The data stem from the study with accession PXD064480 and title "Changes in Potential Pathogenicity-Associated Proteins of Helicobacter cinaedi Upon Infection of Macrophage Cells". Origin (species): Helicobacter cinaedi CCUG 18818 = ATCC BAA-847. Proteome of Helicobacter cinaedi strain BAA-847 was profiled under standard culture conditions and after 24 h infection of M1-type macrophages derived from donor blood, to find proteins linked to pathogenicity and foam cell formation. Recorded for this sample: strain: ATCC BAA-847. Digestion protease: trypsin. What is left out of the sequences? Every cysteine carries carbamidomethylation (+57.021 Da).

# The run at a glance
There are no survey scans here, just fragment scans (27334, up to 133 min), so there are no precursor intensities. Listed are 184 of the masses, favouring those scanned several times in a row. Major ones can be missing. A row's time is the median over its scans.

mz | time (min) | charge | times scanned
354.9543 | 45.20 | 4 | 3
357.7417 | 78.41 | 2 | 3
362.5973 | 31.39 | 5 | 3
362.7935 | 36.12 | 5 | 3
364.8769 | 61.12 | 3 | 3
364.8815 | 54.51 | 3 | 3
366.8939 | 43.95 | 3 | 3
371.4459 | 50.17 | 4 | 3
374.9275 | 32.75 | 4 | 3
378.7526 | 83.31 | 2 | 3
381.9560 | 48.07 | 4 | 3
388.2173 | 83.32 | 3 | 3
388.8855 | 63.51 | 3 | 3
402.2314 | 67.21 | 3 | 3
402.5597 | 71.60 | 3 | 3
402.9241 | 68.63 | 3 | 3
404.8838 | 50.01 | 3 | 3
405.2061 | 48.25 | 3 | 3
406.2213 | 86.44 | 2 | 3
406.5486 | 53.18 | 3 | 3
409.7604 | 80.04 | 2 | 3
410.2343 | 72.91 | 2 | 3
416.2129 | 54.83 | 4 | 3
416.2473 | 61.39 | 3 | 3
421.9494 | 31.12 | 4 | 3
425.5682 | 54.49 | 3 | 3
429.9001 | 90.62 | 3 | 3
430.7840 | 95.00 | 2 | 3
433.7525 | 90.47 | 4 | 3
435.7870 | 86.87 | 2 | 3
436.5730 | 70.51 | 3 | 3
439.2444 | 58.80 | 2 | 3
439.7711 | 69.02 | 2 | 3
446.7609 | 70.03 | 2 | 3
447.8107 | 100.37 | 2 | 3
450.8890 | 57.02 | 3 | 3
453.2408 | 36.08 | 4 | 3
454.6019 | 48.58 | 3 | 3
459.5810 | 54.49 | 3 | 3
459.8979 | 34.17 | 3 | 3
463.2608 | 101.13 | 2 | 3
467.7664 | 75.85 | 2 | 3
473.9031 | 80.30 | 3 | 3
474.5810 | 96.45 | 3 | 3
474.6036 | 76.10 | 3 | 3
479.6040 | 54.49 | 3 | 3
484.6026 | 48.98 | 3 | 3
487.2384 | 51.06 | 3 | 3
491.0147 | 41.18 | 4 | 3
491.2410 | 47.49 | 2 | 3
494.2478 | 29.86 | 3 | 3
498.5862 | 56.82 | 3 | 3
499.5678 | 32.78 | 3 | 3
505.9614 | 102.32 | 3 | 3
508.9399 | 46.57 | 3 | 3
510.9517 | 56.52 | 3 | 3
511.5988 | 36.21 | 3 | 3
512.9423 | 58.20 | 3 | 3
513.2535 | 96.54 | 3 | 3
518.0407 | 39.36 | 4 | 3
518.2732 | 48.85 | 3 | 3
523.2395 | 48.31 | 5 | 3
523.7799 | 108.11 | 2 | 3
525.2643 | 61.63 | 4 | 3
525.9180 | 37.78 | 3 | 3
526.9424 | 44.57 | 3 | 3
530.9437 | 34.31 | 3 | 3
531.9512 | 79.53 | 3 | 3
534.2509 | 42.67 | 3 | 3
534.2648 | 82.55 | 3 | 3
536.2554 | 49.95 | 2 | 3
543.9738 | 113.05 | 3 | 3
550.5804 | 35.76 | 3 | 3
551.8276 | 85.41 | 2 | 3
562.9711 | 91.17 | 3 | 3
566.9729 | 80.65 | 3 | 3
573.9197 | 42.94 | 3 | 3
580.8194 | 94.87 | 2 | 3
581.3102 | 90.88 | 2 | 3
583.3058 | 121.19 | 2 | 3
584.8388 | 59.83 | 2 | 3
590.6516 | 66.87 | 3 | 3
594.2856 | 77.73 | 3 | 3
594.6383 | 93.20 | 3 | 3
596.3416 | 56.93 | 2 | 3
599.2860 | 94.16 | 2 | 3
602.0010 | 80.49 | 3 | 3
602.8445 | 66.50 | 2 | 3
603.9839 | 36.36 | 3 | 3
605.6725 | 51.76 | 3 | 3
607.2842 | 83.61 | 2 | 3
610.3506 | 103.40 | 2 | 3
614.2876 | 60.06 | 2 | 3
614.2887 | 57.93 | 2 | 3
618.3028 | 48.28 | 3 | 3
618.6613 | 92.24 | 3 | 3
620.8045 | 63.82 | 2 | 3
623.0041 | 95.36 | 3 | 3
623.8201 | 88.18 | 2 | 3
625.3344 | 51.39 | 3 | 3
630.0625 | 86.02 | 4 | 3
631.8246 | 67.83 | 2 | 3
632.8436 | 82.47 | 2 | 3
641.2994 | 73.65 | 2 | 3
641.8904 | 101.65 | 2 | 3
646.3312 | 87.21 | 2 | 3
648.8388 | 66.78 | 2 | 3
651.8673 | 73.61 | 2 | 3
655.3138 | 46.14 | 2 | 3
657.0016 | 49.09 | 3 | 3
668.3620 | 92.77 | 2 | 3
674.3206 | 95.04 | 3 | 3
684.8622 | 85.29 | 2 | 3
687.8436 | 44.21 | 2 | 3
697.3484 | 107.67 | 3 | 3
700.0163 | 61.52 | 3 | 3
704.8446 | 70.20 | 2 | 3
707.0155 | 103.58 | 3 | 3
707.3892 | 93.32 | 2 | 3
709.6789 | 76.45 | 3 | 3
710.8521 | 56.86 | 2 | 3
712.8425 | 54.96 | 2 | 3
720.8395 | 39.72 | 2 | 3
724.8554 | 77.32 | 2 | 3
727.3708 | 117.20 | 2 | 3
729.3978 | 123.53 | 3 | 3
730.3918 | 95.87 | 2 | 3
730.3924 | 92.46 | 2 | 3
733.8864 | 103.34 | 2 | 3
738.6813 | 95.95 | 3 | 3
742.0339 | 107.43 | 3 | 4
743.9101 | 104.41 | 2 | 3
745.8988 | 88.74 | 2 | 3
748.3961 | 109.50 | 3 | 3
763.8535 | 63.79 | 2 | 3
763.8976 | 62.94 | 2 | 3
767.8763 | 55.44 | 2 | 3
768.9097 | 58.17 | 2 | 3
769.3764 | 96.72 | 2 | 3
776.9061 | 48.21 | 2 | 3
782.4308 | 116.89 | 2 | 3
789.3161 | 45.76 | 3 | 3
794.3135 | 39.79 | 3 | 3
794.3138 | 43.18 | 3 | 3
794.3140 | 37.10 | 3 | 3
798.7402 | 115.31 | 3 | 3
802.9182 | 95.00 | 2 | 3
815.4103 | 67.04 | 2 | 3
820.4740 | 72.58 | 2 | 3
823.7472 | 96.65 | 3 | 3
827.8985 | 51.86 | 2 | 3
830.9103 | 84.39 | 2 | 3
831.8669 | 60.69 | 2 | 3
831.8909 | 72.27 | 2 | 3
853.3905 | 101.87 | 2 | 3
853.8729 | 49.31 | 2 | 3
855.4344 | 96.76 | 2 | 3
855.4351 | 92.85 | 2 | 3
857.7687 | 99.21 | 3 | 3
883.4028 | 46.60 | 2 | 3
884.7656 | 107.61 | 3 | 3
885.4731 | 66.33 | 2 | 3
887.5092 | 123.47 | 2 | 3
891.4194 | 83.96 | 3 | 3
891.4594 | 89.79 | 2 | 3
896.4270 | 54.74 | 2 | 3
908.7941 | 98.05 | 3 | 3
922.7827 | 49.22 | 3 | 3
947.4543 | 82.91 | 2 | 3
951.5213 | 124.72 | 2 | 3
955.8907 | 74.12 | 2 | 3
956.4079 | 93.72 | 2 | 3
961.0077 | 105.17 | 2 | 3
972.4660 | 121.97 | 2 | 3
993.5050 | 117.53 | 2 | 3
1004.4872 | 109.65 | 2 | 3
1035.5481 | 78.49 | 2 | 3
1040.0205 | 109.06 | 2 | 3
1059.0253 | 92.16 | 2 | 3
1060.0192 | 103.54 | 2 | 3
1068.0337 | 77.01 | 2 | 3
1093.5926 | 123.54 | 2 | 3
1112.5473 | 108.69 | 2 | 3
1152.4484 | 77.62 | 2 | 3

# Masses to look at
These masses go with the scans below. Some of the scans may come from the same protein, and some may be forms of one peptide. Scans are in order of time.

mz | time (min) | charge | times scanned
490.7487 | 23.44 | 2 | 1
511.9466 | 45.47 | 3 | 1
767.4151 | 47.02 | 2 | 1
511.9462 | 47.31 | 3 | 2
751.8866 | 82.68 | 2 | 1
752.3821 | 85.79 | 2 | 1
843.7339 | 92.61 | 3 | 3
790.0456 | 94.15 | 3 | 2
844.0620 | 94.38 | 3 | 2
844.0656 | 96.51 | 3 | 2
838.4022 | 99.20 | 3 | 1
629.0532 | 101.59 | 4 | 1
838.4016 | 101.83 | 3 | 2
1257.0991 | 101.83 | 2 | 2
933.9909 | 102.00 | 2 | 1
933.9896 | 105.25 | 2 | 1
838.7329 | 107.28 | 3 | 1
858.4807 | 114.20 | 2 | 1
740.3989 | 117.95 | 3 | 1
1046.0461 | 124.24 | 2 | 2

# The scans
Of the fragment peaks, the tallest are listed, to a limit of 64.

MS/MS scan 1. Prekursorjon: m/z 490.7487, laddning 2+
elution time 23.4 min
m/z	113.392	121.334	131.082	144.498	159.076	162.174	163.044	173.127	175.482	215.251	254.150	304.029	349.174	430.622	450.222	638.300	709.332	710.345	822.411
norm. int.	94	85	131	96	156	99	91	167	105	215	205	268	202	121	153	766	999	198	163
First choice: ASIASTTSDK (99%)
From: Flagellin (flaA_1, A0AAI8MLL7)
Peaks accounted for:
* 131.082 = a2
* 159.076 = b2
* 254.150 = b3-H2O
* 349.174 = y3
* 450.222 = y4
* 638.300 = y6
* 709.332 = y7
* 822.411 = y8

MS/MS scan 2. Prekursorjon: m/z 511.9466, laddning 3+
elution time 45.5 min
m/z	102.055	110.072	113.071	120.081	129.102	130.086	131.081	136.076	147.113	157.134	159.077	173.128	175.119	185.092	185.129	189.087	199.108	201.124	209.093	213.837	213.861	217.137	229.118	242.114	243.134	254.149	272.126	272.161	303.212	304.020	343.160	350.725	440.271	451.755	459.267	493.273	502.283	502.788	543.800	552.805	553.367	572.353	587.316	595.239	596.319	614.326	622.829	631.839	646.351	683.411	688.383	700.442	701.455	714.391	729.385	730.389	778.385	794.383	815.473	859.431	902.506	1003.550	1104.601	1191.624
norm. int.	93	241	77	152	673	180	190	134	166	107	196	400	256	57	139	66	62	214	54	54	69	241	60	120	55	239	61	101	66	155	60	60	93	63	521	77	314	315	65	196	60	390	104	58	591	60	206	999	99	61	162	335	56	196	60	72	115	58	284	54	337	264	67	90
Against scan 1, this peptide measures about 553.34 Da heavier. Recurring here: scan 1's b2. Moved by the same mass: scan 1's y3 to 902.506 (y8 here), y4 to 1003.550 (y9 here), y6 to 1191.624 (y11 here).
First choice: ASIASTTSDKIGQVR (99%)
From: Flagellin (flaA_1, A0AAI8MLL7)
Peaks accounted for:
* 131.081 = a2
* 157.134 = int(IA-CO)
* 159.077 = b2
* 173.128 = int(SI-CO)
* 175.119 = y1
* 185.129 = int(IA)
* 189.087 = int(ST)
* 201.124 = int(SI)
* 254.149 = b3-H2O
* 272.161 = b3
* 350.725 = y6 2+
* 451.755 = y8 2+
* 459.267 = y4
* 493.273 = y9-H2O 2+
* 502.283 = y9 2+
* 502.788 = y9 2+ isotope
* 543.800 = y10-H2O 2+
* 552.805 = y10 2+
* 572.353 = y5
* 587.316 = y11-H2O 2+
* 596.319 = y11 2+
* 614.326 = b7-H2O
* 622.829 = y12-H2O 2+
* 631.839 = y12 2+
* 683.411 = y6-NH3
* 688.383 = y13 2+
* 700.442 = y6
* 815.473 = y7
* 902.506 = y8
* 1003.550 = y9
* 1104.601 = y10
* 1191.624 = y11

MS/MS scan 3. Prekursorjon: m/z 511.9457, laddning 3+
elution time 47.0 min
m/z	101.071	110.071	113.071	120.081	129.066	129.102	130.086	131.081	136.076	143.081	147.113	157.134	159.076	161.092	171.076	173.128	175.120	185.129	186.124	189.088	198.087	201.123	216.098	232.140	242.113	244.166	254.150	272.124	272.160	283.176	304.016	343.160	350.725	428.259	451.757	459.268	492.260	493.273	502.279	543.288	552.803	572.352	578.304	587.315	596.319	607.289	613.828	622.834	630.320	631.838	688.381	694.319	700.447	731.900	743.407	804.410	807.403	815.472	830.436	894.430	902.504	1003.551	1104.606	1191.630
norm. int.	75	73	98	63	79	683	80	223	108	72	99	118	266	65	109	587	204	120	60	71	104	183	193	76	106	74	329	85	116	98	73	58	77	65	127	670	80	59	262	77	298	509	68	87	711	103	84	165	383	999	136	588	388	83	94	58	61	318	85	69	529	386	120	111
Same precursor as scan 2. Shared peaks include scan 2's y9, y9 2+, y10, y10 2+, y11, y11 2+, y12 2+ and y13 2+.
First choice: ASIASTTSDKIGQVR (99%)
From: Flagellin (flaA_1, A0AAI8MLL7)
Peaks accounted for:
* 101.071 = immonium Q
* 131.081 = a2
* 157.134 = int(IA-CO)
* 159.076 = b2
* 161.092 = int(ST-CO)
* 171.076 = int(ST-H2O)
* 173.128 = int(SI-CO)
* 175.120 = y1
* 185.129 = int(IA)
* 189.088 = int(ST)
* 201.123 = int(SI)
* 244.166 = a3
* 254.150 = b3-H2O
* 272.160 = b3
* 350.725 = y6 2+
* 451.757 = y8 2+
* 459.268 = y4
* 493.273 = y9-H2O 2+
* 502.279 = y9 2+
* 552.803 = y10 2+
* 572.352 = y5
* 587.315 = y11-H2O 2+
* 596.319 = y11 2+
* 622.834 = y12-H2O 2+
* 631.838 = y12 2+
* 688.381 = y13 2+
* 700.447 = y6
* 731.900 = y14 2+
* 815.472 = y7
* 902.504 = y8
* 1003.551 = y9
* 1104.606 = y10
* 1191.630 = y11

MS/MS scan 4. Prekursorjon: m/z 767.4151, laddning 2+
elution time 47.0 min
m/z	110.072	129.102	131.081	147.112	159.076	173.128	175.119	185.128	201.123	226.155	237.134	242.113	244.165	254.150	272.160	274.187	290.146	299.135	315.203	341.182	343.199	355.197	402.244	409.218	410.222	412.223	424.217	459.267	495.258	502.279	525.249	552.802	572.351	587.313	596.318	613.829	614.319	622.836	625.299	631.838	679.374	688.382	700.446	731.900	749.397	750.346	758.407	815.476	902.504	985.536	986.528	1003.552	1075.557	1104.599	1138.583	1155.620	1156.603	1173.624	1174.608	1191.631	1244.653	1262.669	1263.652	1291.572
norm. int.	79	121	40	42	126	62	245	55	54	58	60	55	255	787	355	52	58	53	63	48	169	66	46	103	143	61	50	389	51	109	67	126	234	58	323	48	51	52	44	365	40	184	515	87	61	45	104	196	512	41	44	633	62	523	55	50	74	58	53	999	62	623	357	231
The same neutral mass as scan 3, at another charge and at about the same time. Recurring here: scan 3's y9 2+, y10, y10 2+, y11, y11 2+, y12 2+, y13 2+ and y14 2+.
First choice: ASIASTTSDKIGQVR (99%)
From: Flagellin (flaA_1, A0AAI8MLL7)
Peaks accounted for:
* 131.081 = a2
* 159.076 = b2
* 173.128 = int(SI-CO)
* 175.119 = y1
* 185.128 = int(IA)
* 201.123 = int(SI)
* 244.165 = a3
* 254.150 = b3-H2O
* 272.160 = b3
* 274.187 = y2
* 315.203 = a4
* 343.199 = b4
* 402.244 = y3
* 412.223 = b5-H2O
* 459.267 = y4
* 502.279 = y9 2+
* 552.802 = y10 2+
* 572.351 = y5
* 587.313 = y11-H2O 2+
* 596.318 = y11 2+
* 614.319 = b7-H2O
* 622.836 = y12-H2O 2+
* 631.838 = y12 2+
* 679.374 = y13-H2O 2+
* 688.382 = y13 2+
* 700.446 = y6
* 731.900 = y14 2+
* 758.407 = precursor-H2O 2+
* 815.476 = y7
* 902.504 = y8
* 985.536 = y9-H2O
* 986.528 = y9-NH3
* 1003.552 = y9
* 1075.557 = b11
* 1104.599 = y10
* 1173.624 = y11-H2O
* 1174.608 = y11-NH3
* 1191.631 = y11
* 1244.653 = y12-H2O
* 1262.669 = y12

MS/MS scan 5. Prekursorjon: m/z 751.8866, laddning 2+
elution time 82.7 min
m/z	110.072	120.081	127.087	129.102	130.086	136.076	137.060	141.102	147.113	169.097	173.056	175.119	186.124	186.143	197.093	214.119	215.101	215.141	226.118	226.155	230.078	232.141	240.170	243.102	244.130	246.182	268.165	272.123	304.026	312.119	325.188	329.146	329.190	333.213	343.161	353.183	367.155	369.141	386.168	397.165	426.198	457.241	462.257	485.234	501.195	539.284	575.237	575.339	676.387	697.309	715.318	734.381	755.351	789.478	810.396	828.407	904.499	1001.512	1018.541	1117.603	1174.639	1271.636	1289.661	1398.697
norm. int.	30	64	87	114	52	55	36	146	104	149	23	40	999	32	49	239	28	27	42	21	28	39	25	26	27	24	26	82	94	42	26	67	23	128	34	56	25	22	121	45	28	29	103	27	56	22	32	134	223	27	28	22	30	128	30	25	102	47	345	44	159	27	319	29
First choice: NVDGVNDITLESVK (99%)
From: Flagellin (flaA_1, A0AAI8MLL7)
Peaks accounted for:
* 129.102 = y1-H2O
* 130.086 = y1-NH3
* 147.113 = y1
* 173.056 = int(DG)
* 186.124 = a2
* 197.093 = b2-NH3
* 214.119 = b2
* 215.101 = int(VD)
* 215.141 = int(IT)
* 230.078 = int(ND)
* 246.182 = y2
* 272.123 = int(VDG)
* 312.119 = b3-NH3
* 329.146 = b3
* 333.213 = y3
* 343.161 = int(NDI)
* 369.141 = b4-NH3
* 386.168 = b4
* 457.241 = a5
* 462.257 = y4
* 485.234 = b5
* 575.339 = y5
* 676.387 = y6
* 789.478 = y7
* 904.499 = y8
* 1001.512 = y9-NH3
* 1018.541 = y9
* 1117.603 = y10
* 1174.639 = y11
* 1271.636 = y12-H2O
* 1289.661 = y12

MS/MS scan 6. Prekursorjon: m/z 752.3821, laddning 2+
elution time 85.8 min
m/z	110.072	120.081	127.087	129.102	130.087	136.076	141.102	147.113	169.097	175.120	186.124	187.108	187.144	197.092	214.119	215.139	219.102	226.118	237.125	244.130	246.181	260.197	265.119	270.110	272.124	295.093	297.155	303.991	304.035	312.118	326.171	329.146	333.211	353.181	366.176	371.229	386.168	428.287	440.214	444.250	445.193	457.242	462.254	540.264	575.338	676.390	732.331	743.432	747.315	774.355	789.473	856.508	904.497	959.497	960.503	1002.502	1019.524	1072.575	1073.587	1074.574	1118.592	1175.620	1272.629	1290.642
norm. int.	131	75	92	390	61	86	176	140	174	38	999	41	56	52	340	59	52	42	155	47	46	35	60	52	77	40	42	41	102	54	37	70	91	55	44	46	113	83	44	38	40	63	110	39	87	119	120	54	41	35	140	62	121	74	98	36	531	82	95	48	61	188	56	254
Compared with scan 5, the neutral mass is about 0.99 Da heavier. The peaks in common include scan 5's y1, y2, y3, y4, y5, y6, y7 and y8. Shifted by that mass: scan 5's y9 to 1019.524, y10 to 1118.592, y11 to 1175.620, y12 to 1290.642.
First choice: NVDGVN[Deamidated]DITLESVK (99%)
From: Flagellin (flaA_1, A0AAI8MLL7)
Peaks accounted for:
* 129.102 = y1-H2O
* 130.087 = y1-NH3
* 147.113 = y1
* 169.097 = int(SV-H2O)
* 186.124 = a2
* 187.108 = int(SV)
* 187.144 = int(IT-CO)
* 197.092 = b2-NH3
* 214.119 = b2
* 215.139 = int(IT)
* 246.181 = y2
* 272.124 = int(VDG)
* 312.118 = b3-NH3
* 329.146 = b3
* 333.211 = y3
* 386.168 = b4
* 444.250 = y4-H2O
* 445.193 = int(N[Deamidated]DIT)
* 462.254 = y4
* 575.338 = y5
* 676.390 = y6
* 789.473 = y7
* 904.497 = y8
* 1002.502 = y9-NH3
* 1019.524 = y9
* 1118.592 = y10
* 1175.620 = y11
* 1272.629 = y12-H2O
* 1290.642 = y12

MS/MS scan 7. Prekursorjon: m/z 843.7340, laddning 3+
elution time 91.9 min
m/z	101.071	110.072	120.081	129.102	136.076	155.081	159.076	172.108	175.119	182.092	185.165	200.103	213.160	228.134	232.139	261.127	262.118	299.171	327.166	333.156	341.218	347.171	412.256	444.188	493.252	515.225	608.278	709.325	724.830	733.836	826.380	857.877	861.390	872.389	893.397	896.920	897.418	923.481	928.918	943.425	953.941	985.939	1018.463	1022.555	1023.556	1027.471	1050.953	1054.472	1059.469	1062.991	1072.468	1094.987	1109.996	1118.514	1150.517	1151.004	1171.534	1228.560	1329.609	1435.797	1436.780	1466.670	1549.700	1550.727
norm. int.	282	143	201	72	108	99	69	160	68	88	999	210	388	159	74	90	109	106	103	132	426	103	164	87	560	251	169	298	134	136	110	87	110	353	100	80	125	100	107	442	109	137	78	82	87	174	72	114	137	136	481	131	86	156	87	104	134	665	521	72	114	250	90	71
First choice: LVQAFNAATM[Oxidation]HTGVEAYTDNFGR (99%)
From: Flagellin (flaA_1, A0AAI8MLL7)
Peaks accounted for:
* 101.071 = immonium Q
* 110.072 = immonium H
* 120.081 = immonium F
* 136.076 = immonium Y
* 159.076 = int(TG)
* 172.108 = int(QA-CO)
* 175.119 = y1
* 185.165 = a2
* 200.103 = int(QA)
* 213.160 = b2
* 228.134 = int(VQ)
* 232.139 = y2
* 262.118 = int(FN)
* 299.171 = int(VQA)
* 333.156 = int(AFN)
* 341.218 = b3
* 347.171 = int(QAF)
* 412.256 = b4
* 493.252 = y4
* 608.278 = y5
* 709.325 = y6
* 724.830 = y13-H2O 2+
* 733.836 = y13 2+
* 857.877 = y15 2+
* 872.389 = y7
* 893.397 = y16 2+
* 896.920 = y17-CH4SO 2+
* 897.418 = y17-CH4SO 2+ isotope
* 928.918 = y17 2+
* 943.425 = y8
* 953.941 = y18-CH4SO 2+
* 985.939 = y18 2+
* 1027.471 = y19-CH4SO 2+
* 1050.953 = y19-NH3 2+
* 1059.469 = y19 2+
* 1062.991 = y20-CH4SO 2+
* 1072.468 = y9
* 1094.987 = y20 2+
* 1171.534 = y10
* 1228.560 = y11
* 1329.609 = y12
* 1466.670 = y13
* 1549.700 = y14-CH4SO

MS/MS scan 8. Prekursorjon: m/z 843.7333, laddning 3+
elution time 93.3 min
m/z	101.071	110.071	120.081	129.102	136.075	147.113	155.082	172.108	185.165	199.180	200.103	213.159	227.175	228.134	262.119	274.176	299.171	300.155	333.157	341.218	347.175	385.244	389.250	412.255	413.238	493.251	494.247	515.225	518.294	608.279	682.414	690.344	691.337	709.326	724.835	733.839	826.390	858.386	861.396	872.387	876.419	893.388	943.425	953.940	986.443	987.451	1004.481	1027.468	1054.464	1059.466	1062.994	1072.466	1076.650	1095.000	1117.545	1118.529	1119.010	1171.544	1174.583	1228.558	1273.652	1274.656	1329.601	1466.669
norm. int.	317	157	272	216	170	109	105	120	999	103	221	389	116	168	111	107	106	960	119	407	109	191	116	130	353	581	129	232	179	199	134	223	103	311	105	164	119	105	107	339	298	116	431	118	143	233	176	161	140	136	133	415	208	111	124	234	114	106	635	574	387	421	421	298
The same precursor as scan 7. The peaks in common include scan 7's y9, y10, y11, y12, y13, y13 2+, y16 2+ and y19 2+.
First choice: LVQAFNAATM[Oxidation]HTGVEAYTDNFGR (99%)
From: Flagellin (flaA_1, A0AAI8MLL7)
Peaks accounted for:
* 101.071 = immonium Q
* 110.071 = immonium H
* 120.081 = immonium F
* 136.075 = immonium Y
* 172.108 = int(QA-CO)
* 185.165 = a2
* 200.103 = int(QA)
* 213.159 = b2
* 228.134 = int(VQ)
* 262.119 = int(FN)
* 299.171 = int(VQA)
* 300.155 = int(VEA)
* 333.157 = int(AFN)
* 341.218 = b3
* 412.255 = b4
* 493.251 = y4
* 608.279 = y5
* 709.326 = y6
* 724.835 = y13-H2O 2+
* 733.839 = y13 2+
* 861.396 = y16-CH4SO 2+
* 872.387 = y7
* 893.388 = y16 2+
* 943.425 = y8
* 1027.468 = y19-CH4SO 2+
* 1054.464 = y9-H2O
* 1059.466 = y19 2+
* 1072.466 = y9
* 1171.544 = y10
* 1228.558 = y11
* 1329.601 = y12
* 1466.669 = y13

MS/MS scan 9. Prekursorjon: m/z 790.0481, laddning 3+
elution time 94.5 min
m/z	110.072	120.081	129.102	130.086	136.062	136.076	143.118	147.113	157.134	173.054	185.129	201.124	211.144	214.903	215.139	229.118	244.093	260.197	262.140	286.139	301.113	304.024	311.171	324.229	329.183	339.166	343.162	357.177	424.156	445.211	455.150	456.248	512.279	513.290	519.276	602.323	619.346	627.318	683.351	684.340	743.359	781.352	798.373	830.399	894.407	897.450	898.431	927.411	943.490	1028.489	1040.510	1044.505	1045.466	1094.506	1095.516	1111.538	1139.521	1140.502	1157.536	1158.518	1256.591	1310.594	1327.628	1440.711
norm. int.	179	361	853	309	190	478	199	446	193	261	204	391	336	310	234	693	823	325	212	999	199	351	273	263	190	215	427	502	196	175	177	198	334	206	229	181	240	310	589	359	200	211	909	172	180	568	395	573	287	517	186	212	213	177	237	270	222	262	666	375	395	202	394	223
First choice: IDGAVGNQGDIAVEMVN[Deamidated]GNHDLK picked at isotope +1 (70%); IDGAVGNQGDIAVEMVNGN[Deamidated]HDLK picked at isotope +1 (20%)
From: Flagellin (flaA_1, A0AAI8MLL7)
Peaks accounted for (first sequence):
* 110.072 = immonium H
* 129.102 = y1-H2O
* 130.086 = y1-NH3
* 147.113 = y1
* 157.134 = int(IA-CO)
* 173.054 = int(DG)
* 185.129 = int(IA)
* 201.124 = a2
* 229.118 = b2
* 244.093 = int(DGA)
* 260.197 = y2
* 286.139 = b3
* 301.113 = int(QGD)
* 329.183 = a4
* 339.166 = b4-H2O
* 343.162 = int(DGAV)
* 357.177 = b4
* 424.156 = int(N[Deamidated]GNH)
* 456.248 = b5
* 512.279 = y4
* 627.318 = b7
* 683.351 = y6
* 781.352 = y7-NH3
* 798.373 = y7
* 897.450 = y8
* 927.411 = b10
* 1028.489 = y9
* 1040.510 = b11
* 1045.466 = b21-H2O 2+
* 1094.506 = b12-NH3
* 1095.516 = b12-NH3 isotope
* 1111.538 = b12
* 1139.521 = y10-H2O
* 1140.502 = y10-NH3
* 1157.536 = y10
* 1256.591 = y11
* 1310.594 = y12-NH3
* 1327.628 = y12
* 1440.711 = y13

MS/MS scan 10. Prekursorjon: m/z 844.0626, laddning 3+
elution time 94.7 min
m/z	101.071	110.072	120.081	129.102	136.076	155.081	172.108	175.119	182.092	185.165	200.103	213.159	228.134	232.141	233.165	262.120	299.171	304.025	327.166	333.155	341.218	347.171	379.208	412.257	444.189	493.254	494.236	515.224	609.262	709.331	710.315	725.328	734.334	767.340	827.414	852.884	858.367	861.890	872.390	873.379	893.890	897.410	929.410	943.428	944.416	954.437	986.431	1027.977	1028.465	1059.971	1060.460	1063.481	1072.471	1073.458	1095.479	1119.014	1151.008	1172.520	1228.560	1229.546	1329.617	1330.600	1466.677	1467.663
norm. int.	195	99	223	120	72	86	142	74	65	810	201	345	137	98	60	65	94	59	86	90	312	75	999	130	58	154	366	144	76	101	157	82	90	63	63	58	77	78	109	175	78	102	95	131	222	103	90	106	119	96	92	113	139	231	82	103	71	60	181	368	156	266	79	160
Compared with scan 7, the neutral mass is about 0.99 Da heavier. Shared peaks include that scan's b2, b3, b4, y1 and y2. Moved by the same mass: scan 7's y4 to 494.236, y5 to 609.262, y6 to 710.315, y7 to 873.379, y8 to 944.416.
First choice: LVQAFNAATM[Oxidation]HTGVEAYTDN[Deamidated]FGR (98%)
From: Flagellin (flaA_1, A0AAI8MLL7)
Peaks accounted for:
* 101.071 = immonium Q
* 110.072 = immonium H
* 120.081 = immonium F
* 136.076 = immonium Y
* 172.108 = int(QA-CO)
* 175.119 = y1
* 185.165 = a2
* 200.103 = int(QA)
* 213.159 = b2
* 228.134 = int(VQ)
* 232.141 = y2
* 262.120 = int(FN)
* 299.171 = int(VQA)
* 333.155 = int(AFN)
* 341.218 = b3
* 347.171 = int(QAF)
* 379.208 = y3
* 412.257 = b4
* 494.236 = y4
* 609.262 = y5
* 710.315 = y6
* 725.328 = y13-H2O 2+
* 734.334 = y13 2+
* 858.367 = y15 2+
* 861.890 = y16-CH4SO 2+
* 873.379 = y7
* 893.890 = y16 2+
* 897.410 = y17-CH4SO 2+
* 929.410 = y17 2+
* 944.416 = y8
* 954.437 = y18-CH4SO 2+
* 986.431 = y18 2+
* 1059.971 = y19 2+
* 1063.481 = y20-CH4SO 2+
* 1073.458 = y9
* 1095.479 = y20 2+
* 1151.008 = y21-NH3 2+
* 1172.520 = y10
* 1229.546 = y11
* 1330.600 = y12
* 1467.663 = y13

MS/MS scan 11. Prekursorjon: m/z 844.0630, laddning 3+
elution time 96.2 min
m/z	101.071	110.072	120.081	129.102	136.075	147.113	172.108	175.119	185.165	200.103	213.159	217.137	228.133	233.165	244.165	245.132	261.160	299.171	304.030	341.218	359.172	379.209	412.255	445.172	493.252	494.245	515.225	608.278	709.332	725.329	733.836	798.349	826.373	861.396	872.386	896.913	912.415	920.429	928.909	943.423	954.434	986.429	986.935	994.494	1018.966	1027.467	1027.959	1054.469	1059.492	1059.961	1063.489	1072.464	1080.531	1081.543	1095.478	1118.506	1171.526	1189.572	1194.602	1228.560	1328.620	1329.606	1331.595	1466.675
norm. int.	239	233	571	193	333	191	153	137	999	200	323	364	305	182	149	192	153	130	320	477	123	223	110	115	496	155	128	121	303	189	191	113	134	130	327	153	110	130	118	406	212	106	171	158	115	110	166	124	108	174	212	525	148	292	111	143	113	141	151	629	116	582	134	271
The same precursor as scan 10. A modification may sit on another residue here, which would move the fragments between the two sites. Shared peaks include scan 10's b2, b3, b4, y1, y3, y18 2+, y19 2+ and y20 2+.
First choice: LVQAFN[Deamidated]AATM[Oxidation]HTGVEAYTDNFGR (98%)
From: Flagellin (flaA_1, A0AAI8MLL7)
Peaks accounted for:
* 101.071 = immonium Q
* 110.072 = immonium H
* 120.081 = immonium F
* 136.075 = immonium Y
* 172.108 = int(QA-CO)
* 175.119 = y1
* 185.165 = a2
* 200.103 = int(QA)
* 213.159 = b2
* 228.133 = int(VQ)
* 299.171 = int(VQA)
* 341.218 = b3
* 379.209 = y3
* 412.255 = b4
* 493.252 = y4
* 608.278 = y5
* 709.332 = y6
* 725.329 = y13-NH3 2+
* 733.836 = y13 2+
* 798.349 = y14-H2O 2+
* 872.386 = y7
* 896.913 = y17-CH4SO 2+
* 928.909 = y17 2+
* 943.423 = y8
* 954.434 = y18-CH4SO 2+
* 986.429 = y18 2+
* 986.935 = y18 2+ isotope
* 1027.959 = y19-CH4SO 2+
* 1054.469 = y9-H2O
* 1059.961 = y19 2+
* 1072.464 = y9
* 1095.478 = y20 2+
* 1171.526 = y10
* 1228.560 = y11
* 1329.606 = y12
* 1466.675 = y13

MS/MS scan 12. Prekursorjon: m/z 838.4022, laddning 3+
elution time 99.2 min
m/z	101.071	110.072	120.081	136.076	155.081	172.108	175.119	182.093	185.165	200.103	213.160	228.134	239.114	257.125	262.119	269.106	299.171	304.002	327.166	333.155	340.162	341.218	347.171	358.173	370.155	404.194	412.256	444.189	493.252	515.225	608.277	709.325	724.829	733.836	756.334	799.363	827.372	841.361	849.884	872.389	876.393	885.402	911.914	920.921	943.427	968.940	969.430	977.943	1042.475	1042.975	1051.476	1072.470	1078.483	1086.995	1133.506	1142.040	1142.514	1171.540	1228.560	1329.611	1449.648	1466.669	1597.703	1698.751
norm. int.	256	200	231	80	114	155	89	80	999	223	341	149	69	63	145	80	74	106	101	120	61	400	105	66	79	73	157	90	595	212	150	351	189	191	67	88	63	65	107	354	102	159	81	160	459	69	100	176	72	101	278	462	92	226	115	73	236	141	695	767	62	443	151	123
Compared with scan 8, this peptide measures about 15.99 Da lighter. The peaks in common include scan 8's y7, y8, y9, y10, y11, y12, y13 and y13 2+. Shifted by that mass, divided by the ion's charge: scan 8's y16 2+ to 885.402, y19 2+ to 1051.476.
First choice: LVQAFNAATMHTGVEAYTDNFGR (99%)
From: Flagellin (flaA_1, A0AAI8MLL7)
Peaks accounted for:
* 101.071 = immonium Q
* 110.072 = immonium H
* 120.081 = immonium F
* 136.076 = immonium Y
* 172.108 = int(QA-CO)
* 175.119 = y1
* 185.165 = a2
* 200.103 = int(QA)
* 213.160 = b2
* 228.134 = int(VQ)
* 239.114 = int(HT)
* 257.125 = int(NAA)
* 262.119 = int(FN)
* 269.106 = int(MH)
* 299.171 = int(VQA)
* 333.155 = int(AFN)
* 341.218 = b3
* 347.171 = int(QAF)
* 358.173 = int(NAAT)
* 370.155 = int(TMH)
* 404.194 = int(AFNA)
* 412.256 = b4
* 493.252 = y4
* 608.277 = y5
* 709.325 = y6
* 724.829 = y13-H2O 2+
* 733.836 = y13 2+
* 799.363 = y14 2+
* 841.361 = y15-NH3 2+
* 849.884 = y15 2+
* 872.389 = y7
* 876.393 = y16-H2O 2+
* 885.402 = y16 2+
* 911.914 = y17-H2O 2+
* 920.921 = y17 2+
* 943.427 = y8
* 968.940 = y18-H2O 2+
* 969.430 = y18-NH3 2+
* 977.943 = y18 2+
* 1042.475 = y19-H2O 2+
* 1042.975 = y19-H2O 2+ isotope
* 1051.476 = y19 2+
* 1072.470 = y9
* 1078.483 = y20-NH3 2+
* 1086.995 = y20 2+
* 1142.514 = y21-NH3 2+
* 1171.540 = y10
* 1228.560 = y11
* 1329.611 = y12
* 1449.648 = y13-NH3
* 1466.669 = y13
* 1597.703 = y14
* 1698.751 = y15

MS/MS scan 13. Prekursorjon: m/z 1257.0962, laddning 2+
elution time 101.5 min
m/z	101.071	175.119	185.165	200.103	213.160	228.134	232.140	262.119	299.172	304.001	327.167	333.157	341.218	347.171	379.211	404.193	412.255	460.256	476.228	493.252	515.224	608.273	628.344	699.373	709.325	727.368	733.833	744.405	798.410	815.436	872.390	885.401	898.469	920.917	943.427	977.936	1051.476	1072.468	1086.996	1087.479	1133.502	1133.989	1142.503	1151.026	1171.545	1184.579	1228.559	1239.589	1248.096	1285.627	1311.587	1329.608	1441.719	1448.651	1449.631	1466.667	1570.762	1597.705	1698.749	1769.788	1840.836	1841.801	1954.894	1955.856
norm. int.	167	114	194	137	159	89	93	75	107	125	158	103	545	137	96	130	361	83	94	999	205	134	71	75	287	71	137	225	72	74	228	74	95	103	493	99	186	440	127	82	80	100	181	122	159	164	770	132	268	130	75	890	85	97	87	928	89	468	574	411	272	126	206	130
The same neutral mass as scan 12, at another charge, but 2 min later. The peaks in common include that scan's y13 2+, y14, y15, y16 2+, y17 2+, y18 2+, y19 2+ and y20 2+.
First choice: LVQAFNAATMHTGVEAYTDNFGR (99%)
From: Flagellin (flaA_1, A0AAI8MLL7)
Peaks accounted for:
* 101.071 = immonium Q
* 175.119 = y1
* 185.165 = a2
* 200.103 = int(QA)
* 213.160 = b2
* 228.134 = int(VQ)
* 232.140 = y2
* 262.119 = int(FN)
* 299.172 = int(VQA)
* 333.157 = int(AFN)
* 341.218 = b3
* 347.171 = int(QAF)
* 379.211 = y3
* 404.193 = int(AFNA)
* 412.255 = b4
* 476.228 = y4-NH3
* 493.252 = y4
* 608.273 = y5
* 709.325 = y6
* 727.368 = b7-NH3
* 733.833 = y13 2+
* 744.405 = b7
* 798.410 = b8-NH3
* 815.436 = b8
* 872.390 = y7
* 885.401 = y16 2+
* 898.469 = b9-H2O
* 920.917 = y17 2+
* 943.427 = y8
* 977.936 = y18 2+
* 1051.476 = y19 2+
* 1072.468 = y9
* 1086.996 = y20 2+
* 1142.503 = y21-NH3 2+
* 1151.026 = y21 2+
* 1171.545 = y10
* 1184.579 = b11
* 1228.559 = y11
* 1248.096 = precursor-H2O 2+
* 1285.627 = b12
* 1311.587 = y12-H2O
* 1329.608 = y12
* 1441.719 = b14
* 1448.651 = y13-H2O
* 1449.631 = y13-NH3
* 1466.667 = y13
* 1570.762 = b15
* 1597.705 = y14
* 1698.749 = y15
* 1769.788 = y16
* 1840.836 = y17
* 1954.894 = y18

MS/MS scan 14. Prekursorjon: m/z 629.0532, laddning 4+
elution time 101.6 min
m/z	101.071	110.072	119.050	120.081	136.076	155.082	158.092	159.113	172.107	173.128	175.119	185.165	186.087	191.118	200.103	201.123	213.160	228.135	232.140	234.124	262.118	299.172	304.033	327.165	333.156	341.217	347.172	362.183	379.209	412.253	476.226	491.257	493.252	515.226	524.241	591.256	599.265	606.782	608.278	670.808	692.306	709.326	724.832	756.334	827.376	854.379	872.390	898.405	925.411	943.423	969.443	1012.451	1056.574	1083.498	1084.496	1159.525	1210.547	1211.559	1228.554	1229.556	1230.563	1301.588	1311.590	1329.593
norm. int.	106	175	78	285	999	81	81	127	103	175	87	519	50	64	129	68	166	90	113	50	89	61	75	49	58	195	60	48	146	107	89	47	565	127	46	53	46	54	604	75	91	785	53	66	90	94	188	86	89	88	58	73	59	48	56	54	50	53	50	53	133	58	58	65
Same neutral mass as scan 12, at another charge, but 2 min later. Recurring here: that scan's b4, y1, y4, y5, y6, y7, y8 and y11.
First choice: LVQAFNAATMHTGVEAYTDNFGR (99%)
From: Flagellin (flaA_1, A0AAI8MLL7)
Peaks accounted for:
* 101.071 = immonium Q
* 110.072 = immonium H
* 120.081 = immonium F
* 136.076 = immonium Y
* 158.092 = y1-NH3
* 172.107 = int(QA-CO)
* 175.119 = y1
* 185.165 = a2
* 186.087 = int(NA)
* 200.103 = int(QA)
* 213.160 = b2
* 228.135 = int(VQ)
* 232.140 = y2
* 234.124 = int(FN-CO)
* 262.118 = int(FN)
* 299.172 = int(VQA)
* 333.156 = int(AFN)
* 341.217 = b3
* 347.172 = int(QAF)
* 362.183 = y3-NH3
* 379.209 = y3
* 412.253 = b4
* 476.226 = y4-NH3
* 493.252 = y4
* 591.256 = y5-NH3
* 608.278 = y5
* 692.306 = y6-NH3
* 709.326 = y6
* 724.832 = y13-H2O 2+
* 854.379 = y7-H2O
* 872.390 = y7
* 925.411 = y8-H2O
* 943.423 = y8
* 1210.547 = y11-H2O
* 1211.559 = y11-H2O isotope
* 1228.554 = y11
* 1229.556 = y11 isotope
* 1311.590 = y12-H2O

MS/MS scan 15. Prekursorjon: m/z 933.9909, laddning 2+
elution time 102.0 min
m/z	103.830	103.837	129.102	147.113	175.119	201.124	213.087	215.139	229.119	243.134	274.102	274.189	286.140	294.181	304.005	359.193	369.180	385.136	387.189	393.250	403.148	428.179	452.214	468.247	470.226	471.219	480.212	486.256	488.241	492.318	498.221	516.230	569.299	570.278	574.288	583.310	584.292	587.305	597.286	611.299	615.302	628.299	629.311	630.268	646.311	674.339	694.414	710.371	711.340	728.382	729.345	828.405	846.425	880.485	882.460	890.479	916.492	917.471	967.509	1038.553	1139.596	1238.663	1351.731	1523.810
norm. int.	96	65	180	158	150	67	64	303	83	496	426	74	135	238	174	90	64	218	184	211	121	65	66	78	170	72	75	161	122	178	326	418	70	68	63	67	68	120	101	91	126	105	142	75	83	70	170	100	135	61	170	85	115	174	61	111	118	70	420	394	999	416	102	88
First choice: IETGDLVTASGETTVVFK (99%)
From: Flagellin (flaA_1, A0AAI8MLL7)
Peaks accounted for:
* 129.102 = y1-H2O
* 147.113 = y1
* 201.124 = int(VT)
* 215.139 = a2
* 229.119 = int(DL)
* 243.134 = b2
* 274.102 = int(TGD)
* 286.140 = int(GDL)
* 294.181 = y2
* 359.193 = int(VTAS)
* 387.189 = int(TGDL)
* 393.250 = y3
* 403.148 = int(ETGD)
* 492.318 = y4
* 498.221 = b5-H2O
* 516.230 = b5
* 611.299 = b6-H2O
* 629.311 = b6
* 694.414 = y6
* 710.371 = b7-H2O
* 728.382 = b7
* 880.485 = y8
* 882.460 = b9-H2O
* 967.509 = y9
* 1038.553 = y10
* 1139.596 = y11
* 1238.663 = y12

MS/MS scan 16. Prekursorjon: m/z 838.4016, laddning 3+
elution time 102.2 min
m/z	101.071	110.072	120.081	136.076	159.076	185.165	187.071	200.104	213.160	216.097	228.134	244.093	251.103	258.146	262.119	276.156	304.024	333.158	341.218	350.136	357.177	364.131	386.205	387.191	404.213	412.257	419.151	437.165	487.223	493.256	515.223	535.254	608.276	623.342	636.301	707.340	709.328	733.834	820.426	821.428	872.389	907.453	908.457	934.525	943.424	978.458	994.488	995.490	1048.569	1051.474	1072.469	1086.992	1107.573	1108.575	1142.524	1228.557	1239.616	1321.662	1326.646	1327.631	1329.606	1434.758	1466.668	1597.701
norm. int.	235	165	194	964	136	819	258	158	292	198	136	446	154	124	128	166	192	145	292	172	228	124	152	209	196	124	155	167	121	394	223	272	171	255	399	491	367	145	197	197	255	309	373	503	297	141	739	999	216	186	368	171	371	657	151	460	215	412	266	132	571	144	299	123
The same neutral mass as scan 14, in a different charge state. The peaks in common include scan 14's b3, b4, y4, y5, y6, y7, y8 and y11.
First choice: LVQAFNAATMHTGVEAYTDNFGR (99%)
From: Flagellin (flaA_1, A0AAI8MLL7)
Peaks accounted for:
* 101.071 = immonium Q
* 110.072 = immonium H
* 120.081 = immonium F
* 136.076 = immonium Y
* 185.165 = a2
* 213.160 = b2
* 258.146 = int(TGV)
* 333.158 = int(AFN)
* 341.218 = b3
* 357.177 = int(GVEA)
* 412.257 = b4
* 493.256 = y4
* 608.276 = y5
* 709.328 = y6
* 733.834 = y13 2+
* 872.389 = y7
* 943.424 = y8
* 1051.474 = y19 2+
* 1072.469 = y9
* 1086.992 = y20 2+
* 1228.557 = y11
* 1329.606 = y12
* 1466.668 = y13
* 1597.701 = y14
Looks chimeric with: GEYSMLSSIATMQEK, 2+, precursor 837.89. Ions: b2 187.071, y2 276.156, b3 350.136, y3 404.213, b4 437.165, y4 535.254, y5 636.301, y6 707.340, y7 820.426, y8 907.453, y9 994.488, y10 1107.573

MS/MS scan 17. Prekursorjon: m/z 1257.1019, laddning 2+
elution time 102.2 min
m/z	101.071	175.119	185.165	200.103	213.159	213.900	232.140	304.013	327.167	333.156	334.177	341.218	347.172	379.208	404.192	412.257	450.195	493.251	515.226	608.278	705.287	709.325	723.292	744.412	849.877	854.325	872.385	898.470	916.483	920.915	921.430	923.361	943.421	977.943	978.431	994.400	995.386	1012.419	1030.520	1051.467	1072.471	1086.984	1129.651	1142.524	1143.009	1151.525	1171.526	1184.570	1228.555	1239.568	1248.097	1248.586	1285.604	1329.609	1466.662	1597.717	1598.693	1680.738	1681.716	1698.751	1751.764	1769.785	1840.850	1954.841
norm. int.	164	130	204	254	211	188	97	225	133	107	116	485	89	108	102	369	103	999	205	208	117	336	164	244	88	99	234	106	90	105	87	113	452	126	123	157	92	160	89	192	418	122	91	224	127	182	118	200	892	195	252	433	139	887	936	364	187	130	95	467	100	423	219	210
The same neutral mass as scan 12, at another charge, but 3 min later. Shared peaks include that scan's y13, y14, y15, y15 2+, y17 2+, y18 2+, y19 2+ and y20 2+.
First choice: LVQAFNAATMHTGVEAYTDNFGR (99%)
From: Flagellin (flaA_1, A0AAI8MLL7)
Peaks accounted for:
* 101.071 = immonium Q
* 175.119 = y1
* 185.165 = a2
* 200.103 = int(QA)
* 213.159 = b2
* 232.140 = y2
* 333.156 = int(AFN)
* 341.218 = b3
* 347.172 = int(QAF)
* 379.208 = y3
* 404.192 = int(AFNA)
* 412.257 = b4
* 493.251 = y4
* 608.278 = y5
* 709.325 = y6
* 744.412 = b7
* 849.877 = y15 2+
* 872.385 = y7
* 898.470 = b9-H2O
* 916.483 = b9
* 920.915 = y17 2+
* 943.421 = y8
* 977.943 = y18 2+
* 1030.520 = b10-NH3
* 1051.467 = y19 2+
* 1072.471 = y9
* 1086.984 = y20 2+
* 1142.524 = y21-NH3 2+
* 1171.526 = y10
* 1184.570 = b11
* 1228.555 = y11
* 1248.097 = precursor-H2O 2+
* 1248.586 = precursor-NH3 2+
* 1329.609 = y12
* 1466.662 = y13
* 1597.717 = y14
* 1680.738 = y15-H2O
* 1681.716 = y15-NH3
* 1698.751 = y15
* 1751.764 = y16-H2O
* 1769.785 = y16
* 1840.850 = y17
* 1954.841 = y18

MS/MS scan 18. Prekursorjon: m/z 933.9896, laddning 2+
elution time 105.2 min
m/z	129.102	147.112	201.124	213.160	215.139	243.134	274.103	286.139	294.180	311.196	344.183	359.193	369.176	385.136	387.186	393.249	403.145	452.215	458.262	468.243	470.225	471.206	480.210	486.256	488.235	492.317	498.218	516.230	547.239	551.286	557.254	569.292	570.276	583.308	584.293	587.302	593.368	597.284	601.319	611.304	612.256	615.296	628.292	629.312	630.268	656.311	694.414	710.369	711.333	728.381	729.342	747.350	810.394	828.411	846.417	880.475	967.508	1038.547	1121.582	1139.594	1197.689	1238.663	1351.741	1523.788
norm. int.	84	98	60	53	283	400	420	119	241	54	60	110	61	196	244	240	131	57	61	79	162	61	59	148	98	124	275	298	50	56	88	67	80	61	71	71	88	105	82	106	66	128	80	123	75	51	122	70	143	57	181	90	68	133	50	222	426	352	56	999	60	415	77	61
Same precursor as scan 15, but 3 min later. Recurring here: scan 15's y3, y4, y6, y8, y9, y10, y11 and y12.
First choice: IETGDLVTASGETTVVFK (99%)
From: Flagellin (flaA_1, A0AAI8MLL7)
Peaks accounted for:
* 129.102 = y1-H2O
* 147.112 = y1
* 201.124 = int(VT)
* 213.160 = int(LV)
* 215.139 = a2
* 243.134 = b2
* 274.103 = int(TGD)
* 286.139 = int(GDL)
* 294.180 = y2
* 344.183 = b3
* 359.193 = int(VTAS)
* 387.186 = int(TGDL)
* 393.249 = y3
* 403.145 = int(ETGD)
* 488.235 = a5
* 492.317 = y4
* 498.218 = b5-H2O
* 516.230 = b5
* 593.368 = y5
* 601.319 = a6
* 611.304 = b6-H2O
* 629.312 = b6
* 694.414 = y6
* 710.369 = b7-H2O
* 728.381 = b7
* 880.475 = y8
* 967.508 = y9
* 1038.547 = y10
* 1121.582 = y11-H2O
* 1139.594 = y11
* 1238.663 = y12
* 1351.741 = y13
* 1523.788 = y15

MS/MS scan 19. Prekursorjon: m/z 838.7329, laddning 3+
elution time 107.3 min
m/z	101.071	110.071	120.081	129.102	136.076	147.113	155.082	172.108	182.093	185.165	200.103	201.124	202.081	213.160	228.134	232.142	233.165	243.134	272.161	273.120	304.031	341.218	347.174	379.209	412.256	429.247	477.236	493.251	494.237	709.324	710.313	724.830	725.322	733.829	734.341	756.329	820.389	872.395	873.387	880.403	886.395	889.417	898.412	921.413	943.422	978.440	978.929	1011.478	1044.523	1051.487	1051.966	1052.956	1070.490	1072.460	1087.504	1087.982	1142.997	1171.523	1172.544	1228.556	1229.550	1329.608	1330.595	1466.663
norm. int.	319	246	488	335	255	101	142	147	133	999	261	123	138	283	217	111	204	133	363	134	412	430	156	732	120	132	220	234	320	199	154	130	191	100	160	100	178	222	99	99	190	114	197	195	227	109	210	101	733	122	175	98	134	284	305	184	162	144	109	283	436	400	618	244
Compared with scan 17, this peptide measures about 0.99 Da heavier. The peaks in common include scan 17's y6, y7, y8, y9, y10, y11, y12 and y13. Shifted by that mass, divided by the ion's charge: scan 17's y18 2+ to 978.440, y19 2+ to 1051.966.
First choice: LVQAFN[Deamidated]AATMHTGVEAYTDNFGR (55%); LVQAFNAATMHTGVEAYTDNFGR picked at isotope +1 (5%)
From: Flagellin (flaA_1, A0AAI8MLL7), if the peptide is right
Peaks accounted for (first sequence):
* 101.071 = immonium Q
* 110.071 = immonium H
* 120.081 = immonium F
* 136.076 = immonium Y
* 172.108 = int(QA-CO)
* 185.165 = a2
* 200.103 = int(QA)
* 213.160 = b2
* 228.134 = int(VQ)
* 232.142 = y2
* 341.218 = b3
* 347.174 = int(QAF)
* 379.209 = y3
* 412.256 = b4
* 493.251 = y4
* 709.324 = y6
* 724.830 = y13-H2O 2+
* 725.322 = y13-NH3 2+
* 733.829 = y13 2+
* 872.395 = y7
* 943.422 = y8
* 978.440 = y18 2+
* 1011.478 = b19 2+
* 1051.966 = y19 2+
* 1072.460 = y9
* 1087.504 = y20 2+
* 1142.997 = y21-NH3 2+
* 1171.523 = y10
* 1228.556 = y11
* 1329.608 = y12
* 1466.663 = y13

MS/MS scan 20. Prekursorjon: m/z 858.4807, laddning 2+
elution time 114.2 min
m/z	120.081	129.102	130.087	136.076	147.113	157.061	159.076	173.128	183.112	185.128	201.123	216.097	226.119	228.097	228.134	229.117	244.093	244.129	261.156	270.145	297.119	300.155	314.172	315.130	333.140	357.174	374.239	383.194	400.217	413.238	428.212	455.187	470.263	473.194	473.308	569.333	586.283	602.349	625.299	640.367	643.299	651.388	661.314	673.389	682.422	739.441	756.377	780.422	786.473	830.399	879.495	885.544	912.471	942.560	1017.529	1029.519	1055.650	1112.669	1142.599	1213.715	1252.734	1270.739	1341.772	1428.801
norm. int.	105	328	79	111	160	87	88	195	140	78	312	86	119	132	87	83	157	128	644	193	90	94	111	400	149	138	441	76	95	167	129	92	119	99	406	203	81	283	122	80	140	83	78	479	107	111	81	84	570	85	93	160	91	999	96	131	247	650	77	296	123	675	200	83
First choice: ISSSAGTGLGVLAEVINK (99%)
From: Flagellin (flaA_1, A0AAI8MLL7)
Peaks accounted for:
* 129.102 = y1-H2O
* 130.087 = y1-NH3
* 147.113 = y1
* 159.076 = int(SA)
* 173.128 = a2
* 183.112 = b2-H2O
* 185.128 = int(LA)
* 201.123 = b2
* 216.097 = int(SAG)
* 228.134 = int(IN)
* 229.117 = int(EV)
* 244.129 = y2-NH3
* 261.156 = y2
* 270.145 = b3-H2O
* 300.155 = int(AEV)
* 314.172 = int(LAE)
* 333.140 = int(SSSA)
* 357.174 = b4-H2O
* 374.239 = y3
* 413.238 = int(VLAE)
* 428.212 = b5-H2O
* 473.308 = y4
* 586.283 = b7-H2O
* 602.349 = y5
* 643.299 = b8-H2O
* 661.314 = b8
* 673.389 = y6
* 786.473 = y7
* 885.544 = y8
* 912.471 = b11-H2O
* 942.560 = y9
* 1055.650 = y10
* 1112.669 = y11
* 1213.715 = y12
* 1252.734 = y13-H2O
* 1270.739 = y13
* 1341.772 = y14
* 1428.801 = y15

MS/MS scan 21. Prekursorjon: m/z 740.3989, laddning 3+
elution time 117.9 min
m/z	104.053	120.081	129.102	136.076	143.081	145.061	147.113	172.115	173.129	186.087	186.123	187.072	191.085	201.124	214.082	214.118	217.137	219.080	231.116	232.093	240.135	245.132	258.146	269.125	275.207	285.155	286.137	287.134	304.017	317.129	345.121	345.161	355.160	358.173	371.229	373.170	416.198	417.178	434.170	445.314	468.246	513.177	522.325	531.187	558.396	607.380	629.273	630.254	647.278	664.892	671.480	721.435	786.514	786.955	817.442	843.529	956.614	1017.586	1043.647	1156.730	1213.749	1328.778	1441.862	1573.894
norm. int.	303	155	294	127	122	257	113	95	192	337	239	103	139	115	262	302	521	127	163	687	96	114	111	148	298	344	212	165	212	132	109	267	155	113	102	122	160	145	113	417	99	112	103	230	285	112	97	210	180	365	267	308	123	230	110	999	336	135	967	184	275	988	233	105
First choice: SGSMANVMIN[Deamidated]GISIGDIIGIKK (90%)
From: Flagellin (flaA_1, A0AAI8MLL7)
Peaks accounted for:
* 104.053 = immonium M
* 129.102 = y1-H2O
* 145.061 = b2
* 147.113 = y1
* 173.129 = int(IS-CO)
* 186.087 = int(AN)
* 186.123 = int(NV-CO)
* 191.085 = int(SM-CO)
* 201.124 = int(IS)
* 214.082 = b3-H2O
* 214.118 = int(NV)
* 217.137 = int(MI-CO)
* 219.080 = int(SM)
* 231.116 = int(VM)
* 232.093 = b3
* 240.135 = int(GIS-H2O)
* 245.132 = int(MI)
* 258.146 = int(GIS)
* 275.207 = y2
* 285.155 = int(ANV)
* 286.137 = int(IN[Deamidated]G)
* 317.129 = int(MAN)
* 345.121 = b4-H2O
* 345.161 = int(NVM)
* 371.229 = int(GISI)
* 373.170 = int(N[Deamidated]GIS)
* 416.198 = int(MANV)
* 417.178 = int(MIN[Deamidated]G)
* 434.170 = b5
* 445.314 = y4
* 522.325 = y10 2+
* 531.187 = b6-NH3
* 558.396 = y5
* 607.380 = y12 2+
* 629.273 = b7-H2O
* 630.254 = b7-NH3
* 647.278 = b7
* 664.892 = y13 2+
* 671.480 = y6
* 721.435 = y14 2+
* 786.514 = y7
* 786.955 = y15 2+
* 843.529 = y8
* 956.614 = y9
* 1043.647 = y10
* 1156.730 = y11
* 1213.749 = y12
* 1328.778 = y13
* 1441.862 = y14

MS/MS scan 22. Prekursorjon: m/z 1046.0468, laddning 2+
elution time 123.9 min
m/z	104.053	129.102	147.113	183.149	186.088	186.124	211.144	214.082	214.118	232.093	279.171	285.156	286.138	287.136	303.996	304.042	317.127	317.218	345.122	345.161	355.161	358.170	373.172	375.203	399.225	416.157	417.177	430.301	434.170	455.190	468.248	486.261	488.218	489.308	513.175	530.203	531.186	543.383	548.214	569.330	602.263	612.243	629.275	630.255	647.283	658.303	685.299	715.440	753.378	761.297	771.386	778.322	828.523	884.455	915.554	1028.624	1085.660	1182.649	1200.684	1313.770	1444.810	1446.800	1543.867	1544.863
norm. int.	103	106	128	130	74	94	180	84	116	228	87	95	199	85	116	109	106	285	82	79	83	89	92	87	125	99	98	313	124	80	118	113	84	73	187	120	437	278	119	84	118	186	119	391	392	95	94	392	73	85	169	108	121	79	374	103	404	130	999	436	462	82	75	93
Against scan 21, the neutral mass is about 128.10 Da lighter. The peaks in common include scan 21's b3, b5, b7 and y1. Moved by the same mass: scan 21's y4 to 317.218 (y3 here), y5 to 430.301 (y4 here), y6 to 543.383 (y5 here), y8 to 715.440 (y7 here), y9 to 828.523 (y8 here).
First choice: SGSMANVMIN[Deamidated]GISIGDIIGIK (99%)
From: Flagellin (flaA_1, A0AAI8MLL7)
Peaks accounted for:
* 104.053 = immonium M
* 129.102 = y1-H2O
* 147.113 = y1
* 186.088 = int(AN)
* 186.124 = int(NV-CO)
* 214.082 = b3-H2O
* 214.118 = int(NV)
* 232.093 = b3
* 285.156 = int(ANV)
* 286.138 = int(IN[Deamidated]G)
* 317.127 = int(MAN)
* 317.218 = y3
* 345.122 = b4-H2O
* 345.161 = int(NVM)
* 373.172 = int(N[Deamidated]GIS)
* 399.225 = int(IN[Deamidated]GI)
* 416.157 = b5-H2O
* 417.177 = int(MIN[Deamidated]G)
* 430.301 = y4
* 434.170 = b5
* 530.203 = b6-H2O
* 531.186 = b6-NH3
* 543.383 = y5
* 548.214 = b6
* 629.275 = b7-H2O
* 630.255 = b7-NH3
* 647.283 = b7
* 715.440 = y7
* 761.297 = b8-NH3
* 778.322 = b8
* 828.523 = y8
* 915.554 = y9
* 1028.624 = y10
* 1085.660 = y11
* 1200.684 = y12
* 1313.770 = y13
* 1444.810 = y14
* 1543.867 = y15
* 1544.863 = y15 isotope

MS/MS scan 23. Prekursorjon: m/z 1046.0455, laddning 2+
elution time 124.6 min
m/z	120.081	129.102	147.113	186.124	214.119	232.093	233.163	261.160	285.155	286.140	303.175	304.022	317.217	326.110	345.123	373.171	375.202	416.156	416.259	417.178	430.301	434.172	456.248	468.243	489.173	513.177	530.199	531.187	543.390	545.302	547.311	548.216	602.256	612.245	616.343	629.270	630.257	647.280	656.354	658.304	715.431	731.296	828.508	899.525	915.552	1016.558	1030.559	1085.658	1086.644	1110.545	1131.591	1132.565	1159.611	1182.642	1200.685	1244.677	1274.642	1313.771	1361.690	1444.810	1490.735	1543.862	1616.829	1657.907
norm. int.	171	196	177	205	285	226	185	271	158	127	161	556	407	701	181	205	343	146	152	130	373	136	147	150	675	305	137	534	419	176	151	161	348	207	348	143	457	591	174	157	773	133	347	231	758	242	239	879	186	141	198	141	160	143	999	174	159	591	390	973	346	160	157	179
Same precursor as scan 22. Shared peaks include that scan's y7, y8, y9, y11, y12, y13, y14 and y15.
First choice: SGSMANVMIN[Deamidated]GISIGDIIGIK (98%)
From: Flagellin (flaA_1, A0AAI8MLL7)
Peaks accounted for:
* 129.102 = y1-H2O
* 147.113 = y1
* 186.124 = int(NV-CO)
* 214.119 = int(NV)
* 232.093 = b3
* 285.155 = int(ANV)
* 286.140 = int(IN[Deamidated]G)
* 317.217 = y3
* 345.123 = b4-H2O
* 373.171 = int(N[Deamidated]GIS)
* 416.156 = b5-H2O
* 417.178 = int(MIN[Deamidated]G)
* 430.301 = y4
* 434.172 = b5
* 530.199 = b6-H2O
* 531.187 = b6-NH3
* 543.390 = y5
* 548.216 = b6
* 629.270 = b7-H2O
* 630.257 = b7-NH3
* 647.280 = b7
* 715.431 = y7
* 828.508 = y8
* 915.552 = y9
* 1085.658 = y11
* 1200.685 = y12
* 1313.771 = y13
* 1444.810 = y14
* 1543.862 = y15
* 1657.907 = y16

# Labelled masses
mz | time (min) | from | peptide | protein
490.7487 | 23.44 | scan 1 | ASIASTTSDK | Flagellin (A0AAI8MLL7)
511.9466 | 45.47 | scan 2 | ASIASTTSDKIGQVR | Flagellin (A0AAI8MLL7)
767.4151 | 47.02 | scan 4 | ASIASTTSDKIGQVR | Flagellin (A0AAI8MLL7)
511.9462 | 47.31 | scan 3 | ASIASTTSDKIGQVR | Flagellin (A0AAI8MLL7)
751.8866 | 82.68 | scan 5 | NVDGVNDITLESVK | Flagellin (A0AAI8MLL7)
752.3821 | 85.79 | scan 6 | NVDGVN[Deamidated]DITLESVK | Flagellin (A0AAI8MLL7)
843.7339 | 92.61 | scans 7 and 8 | LVQAFNAATM[Oxidation]HTGVEAYTDNFGR | Flagellin (A0AAI8MLL7)
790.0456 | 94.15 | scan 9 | IDGAVGNQGDIAVEMVN[Deamidated]GNHDLK picked at isotope +1 (uncertain) | Flagellin (A0AAI8MLL7)
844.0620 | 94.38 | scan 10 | LVQAFNAATM[Oxidation]HTGVEAYTDN[Deamidated]FGR | Flagellin (A0AAI8MLL7)
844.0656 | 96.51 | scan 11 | LVQAFN[Deamidated]AATM[Oxidation]HTGVEAYTDNFGR | Flagellin (A0AAI8MLL7)
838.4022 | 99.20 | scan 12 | LVQAFNAATMHTGVEAYTDNFGR | Flagellin (A0AAI8MLL7)
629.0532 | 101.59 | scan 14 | LVQAFNAATMHTGVEAYTDNFGR | Flagellin (A0AAI8MLL7)
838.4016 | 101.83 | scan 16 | LVQAFNAATMHTGVEAYTDNFGR | Flagellin (A0AAI8MLL7)
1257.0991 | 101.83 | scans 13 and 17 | LVQAFNAATMHTGVEAYTDNFGR | Flagellin (A0AAI8MLL7)
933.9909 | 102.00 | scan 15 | IETGDLVTASGETTVVFK | Flagellin (A0AAI8MLL7)
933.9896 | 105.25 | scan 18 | IETGDLVTASGETTVVFK | Flagellin (A0AAI8MLL7)
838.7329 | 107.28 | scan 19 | LVQAFN[Deamidated]AATMHTGVEAYTDNFGR (uncertain) | Flagellin (A0AAI8MLL7), if the peptide is right
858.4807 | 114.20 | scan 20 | ISSSAGTGLGVLAEVINK | Flagellin (A0AAI8MLL7)
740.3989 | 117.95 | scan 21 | SGSMANVMIN[Deamidated]GISIGDIIGIKK | Flagellin (A0AAI8MLL7)
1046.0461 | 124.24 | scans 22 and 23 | SGSMANVMIN[Deamidated]GISIGDIIGIK | Flagellin (A0AAI8MLL7)

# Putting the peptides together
- Scans 1, 2, 3, 4, 5, 6, 7, 8, 9, 10, 11, 12, 13, 14, 15, 16, 17, 18, 20, 21, 22 and 23: 9 peptides of Flagellin (flaA_1, A0AAI8MLL7). These scans cover residues 159-223, 246-267, 274-296 and 311-333 of its 507 residues. Scan 19 may belong here too.